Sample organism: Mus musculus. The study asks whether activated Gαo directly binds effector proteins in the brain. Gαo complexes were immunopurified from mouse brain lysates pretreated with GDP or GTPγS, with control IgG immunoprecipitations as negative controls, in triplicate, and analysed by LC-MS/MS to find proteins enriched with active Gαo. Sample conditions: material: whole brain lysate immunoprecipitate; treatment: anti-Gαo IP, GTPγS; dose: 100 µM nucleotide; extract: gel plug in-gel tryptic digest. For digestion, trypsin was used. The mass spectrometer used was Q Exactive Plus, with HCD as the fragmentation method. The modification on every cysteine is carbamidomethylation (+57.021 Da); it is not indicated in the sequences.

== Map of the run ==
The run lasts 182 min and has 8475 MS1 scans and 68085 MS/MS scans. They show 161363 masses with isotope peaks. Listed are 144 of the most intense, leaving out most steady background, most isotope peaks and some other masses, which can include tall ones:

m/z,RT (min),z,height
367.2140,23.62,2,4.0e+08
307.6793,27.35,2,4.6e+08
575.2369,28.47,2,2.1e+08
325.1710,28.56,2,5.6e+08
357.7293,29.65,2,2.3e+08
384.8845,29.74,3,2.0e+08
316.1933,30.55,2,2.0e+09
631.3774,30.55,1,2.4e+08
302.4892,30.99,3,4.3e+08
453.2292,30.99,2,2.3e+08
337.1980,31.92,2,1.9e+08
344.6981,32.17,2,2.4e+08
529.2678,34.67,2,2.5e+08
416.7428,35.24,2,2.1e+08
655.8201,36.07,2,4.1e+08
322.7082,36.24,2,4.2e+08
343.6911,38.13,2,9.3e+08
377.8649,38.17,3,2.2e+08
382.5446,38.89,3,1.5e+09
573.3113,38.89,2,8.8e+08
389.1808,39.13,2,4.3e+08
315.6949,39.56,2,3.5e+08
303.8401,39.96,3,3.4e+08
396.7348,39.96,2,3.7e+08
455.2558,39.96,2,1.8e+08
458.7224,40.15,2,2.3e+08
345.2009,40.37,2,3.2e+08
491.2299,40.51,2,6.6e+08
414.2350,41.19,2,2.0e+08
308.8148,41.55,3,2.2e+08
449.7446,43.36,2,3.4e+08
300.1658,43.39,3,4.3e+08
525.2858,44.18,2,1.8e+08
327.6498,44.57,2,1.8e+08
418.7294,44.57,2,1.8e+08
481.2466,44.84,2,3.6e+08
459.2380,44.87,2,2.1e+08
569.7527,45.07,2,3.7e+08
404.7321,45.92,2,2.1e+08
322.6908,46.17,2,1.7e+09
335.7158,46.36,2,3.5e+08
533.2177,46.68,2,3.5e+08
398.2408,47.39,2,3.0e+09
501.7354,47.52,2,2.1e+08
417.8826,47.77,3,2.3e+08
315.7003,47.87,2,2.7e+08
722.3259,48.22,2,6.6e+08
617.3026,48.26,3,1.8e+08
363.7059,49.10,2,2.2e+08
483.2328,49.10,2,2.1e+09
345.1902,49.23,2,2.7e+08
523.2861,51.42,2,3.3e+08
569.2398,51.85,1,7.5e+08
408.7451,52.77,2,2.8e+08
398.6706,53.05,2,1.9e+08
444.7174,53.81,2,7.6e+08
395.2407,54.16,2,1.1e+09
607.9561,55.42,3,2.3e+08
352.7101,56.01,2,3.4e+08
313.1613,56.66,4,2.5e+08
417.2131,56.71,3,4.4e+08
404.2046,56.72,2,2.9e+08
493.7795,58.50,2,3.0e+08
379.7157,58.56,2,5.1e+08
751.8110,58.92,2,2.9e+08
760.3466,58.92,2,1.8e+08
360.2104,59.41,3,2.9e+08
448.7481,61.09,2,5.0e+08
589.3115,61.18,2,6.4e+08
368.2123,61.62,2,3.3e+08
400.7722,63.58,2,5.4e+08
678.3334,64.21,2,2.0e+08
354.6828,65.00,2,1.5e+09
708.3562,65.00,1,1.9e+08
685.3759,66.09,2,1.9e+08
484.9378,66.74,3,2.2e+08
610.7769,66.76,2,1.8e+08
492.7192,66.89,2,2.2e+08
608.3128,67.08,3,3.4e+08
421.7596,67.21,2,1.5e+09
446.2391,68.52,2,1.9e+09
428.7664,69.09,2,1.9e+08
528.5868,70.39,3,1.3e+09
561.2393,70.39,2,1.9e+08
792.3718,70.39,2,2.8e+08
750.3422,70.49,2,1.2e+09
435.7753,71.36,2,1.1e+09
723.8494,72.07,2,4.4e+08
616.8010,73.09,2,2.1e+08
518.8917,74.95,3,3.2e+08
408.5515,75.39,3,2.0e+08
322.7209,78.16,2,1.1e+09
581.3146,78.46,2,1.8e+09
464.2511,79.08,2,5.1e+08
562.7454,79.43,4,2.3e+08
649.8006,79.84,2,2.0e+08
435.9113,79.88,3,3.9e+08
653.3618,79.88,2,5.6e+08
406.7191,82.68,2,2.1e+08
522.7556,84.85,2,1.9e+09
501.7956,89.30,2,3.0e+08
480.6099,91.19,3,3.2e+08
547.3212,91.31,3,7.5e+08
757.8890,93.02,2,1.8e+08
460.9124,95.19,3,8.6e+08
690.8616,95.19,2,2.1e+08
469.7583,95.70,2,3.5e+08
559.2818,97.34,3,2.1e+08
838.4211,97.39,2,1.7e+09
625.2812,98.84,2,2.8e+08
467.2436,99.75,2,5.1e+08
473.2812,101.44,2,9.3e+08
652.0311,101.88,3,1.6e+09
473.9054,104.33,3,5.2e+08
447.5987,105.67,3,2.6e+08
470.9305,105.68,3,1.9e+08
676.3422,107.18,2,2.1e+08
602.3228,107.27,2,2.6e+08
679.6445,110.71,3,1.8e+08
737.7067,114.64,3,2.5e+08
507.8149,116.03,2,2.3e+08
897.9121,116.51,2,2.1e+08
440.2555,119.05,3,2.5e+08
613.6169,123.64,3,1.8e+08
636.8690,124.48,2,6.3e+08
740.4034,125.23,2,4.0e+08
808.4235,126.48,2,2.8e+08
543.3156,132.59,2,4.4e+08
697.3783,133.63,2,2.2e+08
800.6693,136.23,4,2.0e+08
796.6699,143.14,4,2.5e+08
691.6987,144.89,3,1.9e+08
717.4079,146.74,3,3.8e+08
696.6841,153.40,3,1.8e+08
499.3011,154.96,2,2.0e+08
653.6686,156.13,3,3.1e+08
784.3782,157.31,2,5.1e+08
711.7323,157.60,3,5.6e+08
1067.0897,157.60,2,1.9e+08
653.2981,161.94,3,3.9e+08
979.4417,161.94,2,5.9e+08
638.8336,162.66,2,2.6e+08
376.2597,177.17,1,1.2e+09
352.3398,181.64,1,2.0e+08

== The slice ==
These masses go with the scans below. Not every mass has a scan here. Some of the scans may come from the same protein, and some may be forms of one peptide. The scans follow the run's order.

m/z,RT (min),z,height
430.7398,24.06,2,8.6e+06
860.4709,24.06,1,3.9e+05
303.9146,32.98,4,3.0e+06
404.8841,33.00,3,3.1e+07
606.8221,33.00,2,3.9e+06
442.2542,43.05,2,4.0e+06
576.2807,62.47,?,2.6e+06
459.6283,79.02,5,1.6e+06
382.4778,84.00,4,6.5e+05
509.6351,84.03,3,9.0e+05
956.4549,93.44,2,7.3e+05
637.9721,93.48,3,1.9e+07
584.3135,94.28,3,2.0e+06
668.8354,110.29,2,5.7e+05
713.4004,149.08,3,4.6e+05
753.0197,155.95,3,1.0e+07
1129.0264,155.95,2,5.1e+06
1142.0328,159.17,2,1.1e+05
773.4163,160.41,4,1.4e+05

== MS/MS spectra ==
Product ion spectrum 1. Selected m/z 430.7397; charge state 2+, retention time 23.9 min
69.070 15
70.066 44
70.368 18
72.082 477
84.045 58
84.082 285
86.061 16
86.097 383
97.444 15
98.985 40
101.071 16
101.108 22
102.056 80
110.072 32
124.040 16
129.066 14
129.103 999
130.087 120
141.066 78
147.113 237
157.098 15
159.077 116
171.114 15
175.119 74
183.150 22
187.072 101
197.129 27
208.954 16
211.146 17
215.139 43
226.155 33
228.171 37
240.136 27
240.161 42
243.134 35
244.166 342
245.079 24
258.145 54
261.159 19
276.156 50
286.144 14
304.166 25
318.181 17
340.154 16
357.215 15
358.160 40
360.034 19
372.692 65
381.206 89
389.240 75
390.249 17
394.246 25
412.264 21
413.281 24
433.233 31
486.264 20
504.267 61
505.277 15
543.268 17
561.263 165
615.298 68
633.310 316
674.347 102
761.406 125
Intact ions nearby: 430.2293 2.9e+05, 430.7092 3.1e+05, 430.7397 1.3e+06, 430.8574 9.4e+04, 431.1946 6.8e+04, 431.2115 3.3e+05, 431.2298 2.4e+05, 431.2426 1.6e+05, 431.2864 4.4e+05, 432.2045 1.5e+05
Interpretation: VKEDLEK (almost certain)
Fragment annotation:
mz,ion
147.113,y1 +K
276.156,y2 +E
389.240,y3 +L
504.267,y4 +D
633.310,y5 +E
761.406,y6 +K
381.206,y6++
228.171,b2 +VK
357.215,b3 +E
129.103,y1-H2O
130.087,y1-NH3
258.145,y2-H2O
615.298,y5-H2O
372.692,y6-NH3++
211.146,b2-NH3
215.139,int(LE-CO)
243.134,int(LE)
245.079,int(ED)
358.160,int(EDL)
72.082,immonium V
84.045,immonium E-H2O
84.082,immonium K-NH3
86.097,immonium L/I
101.108,immonium K
102.056,immonium E

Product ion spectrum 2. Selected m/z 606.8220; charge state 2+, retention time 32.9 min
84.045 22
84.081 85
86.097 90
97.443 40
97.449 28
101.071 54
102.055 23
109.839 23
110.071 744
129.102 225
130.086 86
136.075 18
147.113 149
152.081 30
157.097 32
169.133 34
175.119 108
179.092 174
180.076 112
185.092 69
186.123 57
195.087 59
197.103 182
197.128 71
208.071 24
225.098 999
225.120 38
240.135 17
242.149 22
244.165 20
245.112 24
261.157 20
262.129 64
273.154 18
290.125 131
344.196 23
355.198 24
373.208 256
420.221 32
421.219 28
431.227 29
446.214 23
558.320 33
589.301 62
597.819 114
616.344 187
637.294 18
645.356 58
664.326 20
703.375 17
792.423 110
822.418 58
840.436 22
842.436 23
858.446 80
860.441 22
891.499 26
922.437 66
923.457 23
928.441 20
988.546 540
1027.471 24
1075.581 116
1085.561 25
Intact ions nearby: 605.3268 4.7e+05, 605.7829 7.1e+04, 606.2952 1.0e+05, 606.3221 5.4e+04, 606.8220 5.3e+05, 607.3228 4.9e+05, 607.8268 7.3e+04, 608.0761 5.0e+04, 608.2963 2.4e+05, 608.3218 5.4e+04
Interpretation: HSPVFSGKPEK (almost certain)
Fragment annotation:
mz,ion
147.113,y1 +K
373.208,y3 +PE
558.320,y5 +GK
645.356,y6 +S
792.423,y7 +F
891.499,y8 +V
988.546,y9 +P
1075.581,y10 +S
225.098,b2 +HS
421.219,b4 +PV
840.436,b8
129.102,y1-H2O
130.086,y1-NH3
355.198,y3-H2O
822.418,b8-H2O
197.103,a2
597.819,p-H2O++
157.097,int(SP-CO)
169.133,int(PV-CO)
185.092,int(SP)
186.123,int(GK)
197.128,int(PV)
273.154,int(SGK)
344.196,int(PVF)
420.221,int(FSGK)
431.227,int(SPVF)
616.344,int(PVFSGK)
84.045,immonium E-H2O
84.081,immonium K-NH3
102.055,immonium E
110.071,immonium H

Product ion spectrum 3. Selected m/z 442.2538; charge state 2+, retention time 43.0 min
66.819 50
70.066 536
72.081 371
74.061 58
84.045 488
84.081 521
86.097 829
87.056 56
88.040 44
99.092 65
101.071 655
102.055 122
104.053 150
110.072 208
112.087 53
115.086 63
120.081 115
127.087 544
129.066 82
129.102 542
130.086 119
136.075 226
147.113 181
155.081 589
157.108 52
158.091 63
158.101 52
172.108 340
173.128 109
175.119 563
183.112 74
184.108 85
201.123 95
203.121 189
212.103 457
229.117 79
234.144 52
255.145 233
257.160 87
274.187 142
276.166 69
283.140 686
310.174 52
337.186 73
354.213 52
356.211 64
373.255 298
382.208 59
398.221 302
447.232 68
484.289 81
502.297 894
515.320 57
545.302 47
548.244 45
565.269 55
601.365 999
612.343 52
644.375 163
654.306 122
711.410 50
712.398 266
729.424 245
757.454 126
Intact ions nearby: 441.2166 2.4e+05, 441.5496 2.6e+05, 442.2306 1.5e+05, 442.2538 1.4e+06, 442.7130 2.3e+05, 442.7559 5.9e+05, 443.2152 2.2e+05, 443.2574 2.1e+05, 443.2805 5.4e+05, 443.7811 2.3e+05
Interpretation: [+26.0157]-AGQVEVVR (highly likely)
Fragment annotation:
mz,ion
175.119,y1 +R
274.187,y2 +V
373.255,y3 +V
502.297,y4 +E
601.365,y5 +V
729.424,y6 +Q
155.081,b2 +[+26.0157]-AG
283.140,b3 +Q
382.208,b4 +V
157.108,y1-H2O
158.091,y1-NH3
257.160,y2-NH3
484.289,y4-H2O
711.410,y6-H2O
712.398,y6-NH3
356.211,y6-H2O++
70.066,a1
127.087,a2
255.145,a3
354.213,a4
201.123,int(VE-CO)
229.117,int(VE)
72.081,immonium V
84.045,immonium E-H2O
101.071,immonium Q
102.055,immonium E
112.087,immonium R-NH3

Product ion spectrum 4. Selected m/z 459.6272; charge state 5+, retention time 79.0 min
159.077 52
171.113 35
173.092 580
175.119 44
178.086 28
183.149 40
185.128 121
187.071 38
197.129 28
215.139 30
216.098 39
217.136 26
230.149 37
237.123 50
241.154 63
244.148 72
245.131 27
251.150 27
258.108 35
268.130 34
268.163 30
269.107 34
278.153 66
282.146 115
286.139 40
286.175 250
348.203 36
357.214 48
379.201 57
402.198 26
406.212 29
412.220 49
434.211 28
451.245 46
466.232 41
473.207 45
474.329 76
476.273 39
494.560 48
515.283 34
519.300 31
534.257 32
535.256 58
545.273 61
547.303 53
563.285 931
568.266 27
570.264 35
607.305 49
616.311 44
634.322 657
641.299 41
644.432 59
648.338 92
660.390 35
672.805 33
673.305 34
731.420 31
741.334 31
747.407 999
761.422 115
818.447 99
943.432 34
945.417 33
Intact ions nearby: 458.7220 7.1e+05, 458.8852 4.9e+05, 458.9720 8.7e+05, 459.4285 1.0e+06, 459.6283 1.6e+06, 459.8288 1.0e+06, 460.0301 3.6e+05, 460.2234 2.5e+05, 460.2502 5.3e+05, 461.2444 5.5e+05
Interpretation: TKN[+0.9840]GLSPLHMAAQGDHVECVK with an M+1 precursor (less likely)
Fragment annotation:
mz,ion
406.212,y3 +CVK
535.256,y4 +E
268.130,y4++
634.322,y5 +V
943.432,y8 +GDH
672.805,y12++
741.334,y13++ +H
494.560,y13+++
230.149,b2 +TK
173.092,b3++ +N[+0.9840]
402.198,b4 +G
515.283,b5 +L
616.311,y5-H2O
286.139,int(N[+0.9840]GL)
348.203,int(PLH)
673.305,y12++ M+1

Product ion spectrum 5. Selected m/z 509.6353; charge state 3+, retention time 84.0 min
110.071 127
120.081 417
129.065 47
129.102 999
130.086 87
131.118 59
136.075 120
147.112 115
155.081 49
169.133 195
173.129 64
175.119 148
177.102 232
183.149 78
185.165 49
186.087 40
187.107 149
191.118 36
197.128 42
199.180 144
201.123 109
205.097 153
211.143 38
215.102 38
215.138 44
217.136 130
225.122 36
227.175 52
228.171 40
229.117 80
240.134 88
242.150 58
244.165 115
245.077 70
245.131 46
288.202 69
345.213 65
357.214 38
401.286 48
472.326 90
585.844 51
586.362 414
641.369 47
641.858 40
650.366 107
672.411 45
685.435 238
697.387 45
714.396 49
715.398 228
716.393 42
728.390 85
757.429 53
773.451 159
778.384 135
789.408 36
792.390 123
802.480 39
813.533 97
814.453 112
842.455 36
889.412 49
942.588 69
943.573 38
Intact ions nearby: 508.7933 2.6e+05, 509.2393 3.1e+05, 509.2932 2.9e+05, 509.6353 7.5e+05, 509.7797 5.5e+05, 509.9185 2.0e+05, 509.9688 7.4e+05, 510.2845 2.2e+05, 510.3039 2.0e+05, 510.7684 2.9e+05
Against scan 1, the neutral mass is about 666.42 Da heavier. Recurring here: scan 1's b2 and b3. Moved by the same mass: that scan's y1 to 813.533 (y7 here), y2 to 942.588 (y8 here).
Interpretation: VKEDLEKVNAILR (almost certain)
Fragment annotation:
mz,ion
175.119,y1 +R
288.202,y2 +L
401.286,y3 +I
472.326,y4 +A
586.362,y5 +N
685.435,y6 +V
813.533,y7 +K
942.588,y8 +E
585.844,y10++ +DL
650.366,y11++ +E
228.171,b2 +VK
357.214,b3 +E
842.455,b7
641.369,y11-H2O++
641.858,y11-NH3++
211.143,b2-NH3

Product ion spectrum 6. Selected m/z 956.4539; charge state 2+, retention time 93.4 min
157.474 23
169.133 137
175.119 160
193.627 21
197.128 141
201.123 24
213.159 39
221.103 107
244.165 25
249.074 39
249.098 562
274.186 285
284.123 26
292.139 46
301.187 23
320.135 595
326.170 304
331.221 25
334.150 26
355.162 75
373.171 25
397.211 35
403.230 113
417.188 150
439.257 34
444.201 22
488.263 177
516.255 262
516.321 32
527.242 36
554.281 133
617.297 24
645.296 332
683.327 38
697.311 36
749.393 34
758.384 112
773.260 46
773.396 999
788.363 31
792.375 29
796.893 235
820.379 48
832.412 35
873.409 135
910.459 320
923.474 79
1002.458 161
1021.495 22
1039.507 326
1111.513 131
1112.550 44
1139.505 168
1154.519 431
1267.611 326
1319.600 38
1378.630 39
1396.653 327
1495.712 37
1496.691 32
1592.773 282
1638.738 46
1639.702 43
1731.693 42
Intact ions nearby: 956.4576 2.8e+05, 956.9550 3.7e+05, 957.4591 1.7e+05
Interpretation: [-17.0265]-QHAPVEIDEHPCIEVR (almost certain)
Fragment annotation:
mz,ion
175.119,y1 +R
274.186,y2 +V
403.230,y3 +E
516.321,y4 +I
773.396,y6 +PC
910.459,y7 +H
1039.507,y8 +E
1154.519,y9 +D
1267.611,y10 +I
1396.653,y11 +E
1495.712,y12 +V
1592.773,y13 +P
796.893,y13++
832.412,y14++ +A
249.098,b2 +[-17.0265]-QH
320.135,b3 +A
417.188,b4 +P
516.255,b5 +V
645.296,b6 +E
758.384,b7 +I
873.409,b8 +D
1002.458,b9 +E
1139.505,b10 +H
1638.738,b14
1021.495,y8-H2O
1378.630,y11-H2O
221.103,a2
292.139,a3
488.263,a5
1111.513,a10
169.133,int(PV-CO)
197.128,int(PV)
326.170,int(PVE)
397.211,int(APVE)
439.257,int(PVEI)
554.281,int(PVEID)
683.327,int(PVEIDE)

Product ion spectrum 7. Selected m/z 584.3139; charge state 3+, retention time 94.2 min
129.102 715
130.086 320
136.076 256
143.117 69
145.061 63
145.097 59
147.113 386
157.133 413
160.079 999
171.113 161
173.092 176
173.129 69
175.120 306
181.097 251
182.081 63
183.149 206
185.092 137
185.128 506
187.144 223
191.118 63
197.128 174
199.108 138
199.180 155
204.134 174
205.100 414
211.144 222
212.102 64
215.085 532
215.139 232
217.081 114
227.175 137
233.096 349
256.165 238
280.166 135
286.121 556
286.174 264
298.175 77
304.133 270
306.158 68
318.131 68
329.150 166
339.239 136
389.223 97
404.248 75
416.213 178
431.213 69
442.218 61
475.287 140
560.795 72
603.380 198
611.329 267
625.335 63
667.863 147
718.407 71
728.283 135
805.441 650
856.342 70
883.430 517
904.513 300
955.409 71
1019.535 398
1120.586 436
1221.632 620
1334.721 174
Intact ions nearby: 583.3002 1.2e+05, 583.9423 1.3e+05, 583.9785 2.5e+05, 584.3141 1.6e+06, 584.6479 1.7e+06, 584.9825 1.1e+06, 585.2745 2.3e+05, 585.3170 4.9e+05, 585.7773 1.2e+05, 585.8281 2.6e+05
Interpretation: MTAILTTDVSDKAGSLK (almost certain)
Fragment annotation:
mz,ion
147.113,y1 +K
404.248,y4 +GSL
475.287,y5 +A
603.380,y6 +K
718.407,y7 +D
805.441,y8 +S
904.513,y9 +V
1019.535,y10 +D
1120.586,y11 +T
560.795,y11++
1221.632,y12 +T
1334.721,y13 +L
667.863,y13++
233.096,b2 +MT
304.133,b3 +A
129.102,y1-H2O
130.086,y1-NH3
215.085,b2-H2O
286.121,b3-H2O
205.100,a2
145.061,int(GS)
145.097,int(TA-CO)
157.133,int(AI-CO)
173.092,int(TA)
185.128,int(AI)
187.144,int(LT-CO)
197.128,int(LT-H2O)
199.180,int(IL-CO)
215.139,int(LT)
217.081,int(TD)
227.175,int(IL)
286.174,int(TAI)
318.131,int(TTD)
431.213,int(LTTD)

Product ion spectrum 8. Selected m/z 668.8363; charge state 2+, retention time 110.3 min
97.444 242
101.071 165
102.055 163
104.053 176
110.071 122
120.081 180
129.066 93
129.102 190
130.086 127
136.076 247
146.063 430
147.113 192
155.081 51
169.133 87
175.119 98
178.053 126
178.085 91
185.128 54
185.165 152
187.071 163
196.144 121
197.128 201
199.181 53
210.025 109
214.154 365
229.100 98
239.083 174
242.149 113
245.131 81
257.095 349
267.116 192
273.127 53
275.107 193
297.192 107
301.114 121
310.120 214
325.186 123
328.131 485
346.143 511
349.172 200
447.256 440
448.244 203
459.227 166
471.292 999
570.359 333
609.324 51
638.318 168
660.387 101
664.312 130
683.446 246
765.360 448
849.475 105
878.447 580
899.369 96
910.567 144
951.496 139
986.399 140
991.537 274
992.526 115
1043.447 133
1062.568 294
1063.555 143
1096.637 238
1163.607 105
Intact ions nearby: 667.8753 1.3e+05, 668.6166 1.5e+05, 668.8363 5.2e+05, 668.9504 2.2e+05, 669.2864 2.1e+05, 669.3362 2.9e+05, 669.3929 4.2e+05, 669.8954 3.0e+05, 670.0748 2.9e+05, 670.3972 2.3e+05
Interpretation: [+42.0106]-MTAILTTDVSDK (highly likely)
Fragment annotation:
mz,ion
147.113,y1 +K
349.172,y3 +SD
448.244,y4 +V
664.312,y6 +TD
765.360,y7 +T
878.447,y8 +L
991.537,y9 +I
1062.568,y10 +A
1163.607,y11 +T
275.107,b2 +[+42.0106]-MT
346.143,b3 +A
459.227,b4 +I
129.102,y1-H2O
130.086,y1-NH3
257.095,b2-H2O
328.131,b3-H2O
146.063,a1
104.053,immonium M

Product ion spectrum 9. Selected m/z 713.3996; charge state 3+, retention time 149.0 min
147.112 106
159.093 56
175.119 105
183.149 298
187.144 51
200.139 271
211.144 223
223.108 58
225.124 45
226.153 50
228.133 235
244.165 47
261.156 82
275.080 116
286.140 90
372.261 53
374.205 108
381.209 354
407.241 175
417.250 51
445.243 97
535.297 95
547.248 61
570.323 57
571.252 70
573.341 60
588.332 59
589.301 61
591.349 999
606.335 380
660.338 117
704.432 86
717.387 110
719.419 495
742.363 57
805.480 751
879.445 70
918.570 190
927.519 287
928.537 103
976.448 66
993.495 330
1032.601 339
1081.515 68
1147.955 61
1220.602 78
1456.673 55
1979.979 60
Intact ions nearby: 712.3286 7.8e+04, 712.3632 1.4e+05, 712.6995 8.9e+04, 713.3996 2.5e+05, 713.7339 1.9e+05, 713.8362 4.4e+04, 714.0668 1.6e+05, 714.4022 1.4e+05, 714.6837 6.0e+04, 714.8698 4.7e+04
Interpretation: GLVHQAICNLNITLPIYAK (almost certain)
Fragment annotation:
mz,ion
147.112,y1 +K
381.209,y3 +YA
591.349,y5 +PI
704.432,y6 +L
805.480,y7 +T
918.570,y8 +I
1032.601,y9 +N
573.341,y10++ +L
407.241,b4
535.297,b5 +Q
606.335,b6 +A
719.419,b7 +I
879.445,b8 +C
993.495,b9 +N
1220.602,b11 +LN
200.139,y2-H2O
588.332,b6-H2O
589.301,b6-NH3
976.448,b9-NH3
183.149,int(LP-CO)
211.144,int(LP)
228.133,int(NL)
275.080,int(CN)
374.205,int(PIY)
445.243,int(PIYA)

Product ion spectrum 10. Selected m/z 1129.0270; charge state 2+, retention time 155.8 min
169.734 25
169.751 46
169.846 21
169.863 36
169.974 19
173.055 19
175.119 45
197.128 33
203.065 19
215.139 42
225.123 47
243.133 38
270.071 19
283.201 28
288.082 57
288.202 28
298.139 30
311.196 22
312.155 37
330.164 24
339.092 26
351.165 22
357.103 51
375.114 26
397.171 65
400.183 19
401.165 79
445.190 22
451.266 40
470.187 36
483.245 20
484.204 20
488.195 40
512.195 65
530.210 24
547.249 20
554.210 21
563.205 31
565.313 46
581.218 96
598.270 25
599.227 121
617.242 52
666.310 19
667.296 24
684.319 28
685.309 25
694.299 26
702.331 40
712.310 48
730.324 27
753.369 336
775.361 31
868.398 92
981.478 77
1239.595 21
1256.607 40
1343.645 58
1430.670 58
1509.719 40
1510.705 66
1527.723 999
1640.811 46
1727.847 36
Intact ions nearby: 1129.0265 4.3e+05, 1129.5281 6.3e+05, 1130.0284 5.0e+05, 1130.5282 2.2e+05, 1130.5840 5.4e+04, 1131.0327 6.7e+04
Interpretation: ELGDDSLPSSQFLDGMNYLR (almost certain)
Fragment annotation:
mz,ion
175.119,y1 +R
288.202,y2 +L
451.266,y3 +Y
565.313,y4 +N
753.369,y6 +GM
868.398,y7 +D
981.478,y8 +L
1256.607,y10 +QF
1343.645,y11 +S
1430.670,y12 +S
1527.723,y13 +P
1640.811,y14 +L
1727.847,y15 +S
243.133,b2 +EL
530.210,b5 +GDD
617.242,b6 +S
730.324,b7 +L
1509.719,y13-H2O
1510.705,y13-NH3
225.123,b2-H2O
397.171,b4-H2O
512.195,b5-H2O
599.227,b6-H2O
712.310,b7-H2O
215.139,a2
702.331,a7
173.055,int(GD)
203.065,int(DS)
288.082,int(GDD)
375.114,int(GDDS)
400.183,int(PSSQ)
401.165,int(LGDD)
547.249,int(PSSQF)

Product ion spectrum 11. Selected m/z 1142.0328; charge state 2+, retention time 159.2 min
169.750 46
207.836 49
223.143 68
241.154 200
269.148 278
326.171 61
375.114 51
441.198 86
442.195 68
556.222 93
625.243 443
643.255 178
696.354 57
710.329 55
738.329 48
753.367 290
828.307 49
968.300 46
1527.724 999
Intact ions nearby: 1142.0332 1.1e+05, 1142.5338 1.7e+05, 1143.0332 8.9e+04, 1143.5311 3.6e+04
Interpretation: [+26.0157]-ELGDDSLPSSQFLDGMNYLR (about even)
Fragment annotation:
mz,ion
696.354,y5
753.367,y6 +G
1527.724,y13
269.148,b2 +[+26.0157]-EL
326.171,b3 +G
441.198,b4 +D
556.222,b5 +D
643.255,b6 +S
625.243,b6-H2O
738.329,b7-H2O
241.154,a2
375.114,int(GDDS)

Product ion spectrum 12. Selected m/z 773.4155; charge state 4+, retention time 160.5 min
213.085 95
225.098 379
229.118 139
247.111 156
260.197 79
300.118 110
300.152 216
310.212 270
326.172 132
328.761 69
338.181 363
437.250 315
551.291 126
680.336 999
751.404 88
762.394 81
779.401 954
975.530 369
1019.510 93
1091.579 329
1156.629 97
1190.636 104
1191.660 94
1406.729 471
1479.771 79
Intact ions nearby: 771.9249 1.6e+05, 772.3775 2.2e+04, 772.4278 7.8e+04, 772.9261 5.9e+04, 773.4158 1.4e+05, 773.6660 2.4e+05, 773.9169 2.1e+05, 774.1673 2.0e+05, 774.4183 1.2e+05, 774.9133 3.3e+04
Interpretation: SHLVNEVPVLASPDLLSEVSEMKQDLIK (highly likely)
Fragment annotation:
mz,ion
260.197,y2 +IK
1091.579,y9
1190.636,y10 +V
1406.729,y12 +SE
1156.629,y21++
225.098,b2 +SH
338.181,b3 +L
437.250,b4 +V
551.291,b5 +N
680.336,b6 +E
779.401,b7 +V
975.530,b9 +PV
751.404,y13-H2O++
213.085,int(PD)
229.118,int(EV)
300.118,int(SPD)
310.212,int(PVL)
326.172,int(EVP)

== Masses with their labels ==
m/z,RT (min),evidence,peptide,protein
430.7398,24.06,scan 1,VKEDLEK,Ank2 (or a close relative)
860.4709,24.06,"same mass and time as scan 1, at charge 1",VKEDLEK,Ank2 (or a close relative)
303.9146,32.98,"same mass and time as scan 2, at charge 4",HSPVFSGKPEK,Ank2
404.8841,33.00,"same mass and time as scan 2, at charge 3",HSPVFSGKPEK,Ank2
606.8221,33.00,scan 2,HSPVFSGKPEK,Ank2
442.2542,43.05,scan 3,[+26.0157]-AGQVEVVR,Ank2
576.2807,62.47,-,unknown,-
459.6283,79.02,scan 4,TKN[+0.9840]GLSPLHMAAQGDHVECVK with an M+1 precursor (only a guess),"Ank2, if the peptide is right"
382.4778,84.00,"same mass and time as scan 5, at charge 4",VKEDLEKVNAILR,Ank2
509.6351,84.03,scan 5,VKEDLEKVNAILR,Ank2
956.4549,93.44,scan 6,[-17.0265]-QHAPVEIDEHPCIEVR,Ank2
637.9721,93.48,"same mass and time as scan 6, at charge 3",[-17.0265]-QHAPVEIDEHPCIEVR,Ank2
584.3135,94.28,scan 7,MTAILTTDVSDKAGSLK,Ank2
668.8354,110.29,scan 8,[+42.0106]-MTAILTTDVSDK,Ank2
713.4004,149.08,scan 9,GLVHQAICNLNITLPIYAK,Ank2
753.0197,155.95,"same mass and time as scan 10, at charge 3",ELGDDSLPSSQFLDGMNYLR,Ank2
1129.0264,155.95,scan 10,ELGDDSLPSSQFLDGMNYLR,Ank2
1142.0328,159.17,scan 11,[+26.0157]-ELGDDSLPSSQFLDGMNYLR (only a guess),"Ank2, if the peptide is right"
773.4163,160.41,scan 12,SHLVNEVPVLASPDLLSEVSEMKQDLIK,Ank2

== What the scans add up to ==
- Scans 1, 2, 3, 5, 6, 7, 8, 9, 10 and 12: 10 peptides of Ankyrin-2 (Ank2, Q8C8R3). These scans cover residues 474-481, 869-888, 1406-1424, 1456-1500, 1522-1534, 1571-1586 and 1827-1837 of its 3898 residues. 1 of the peptides could also come from a close relative. Scans 4 and 11 may belong here too.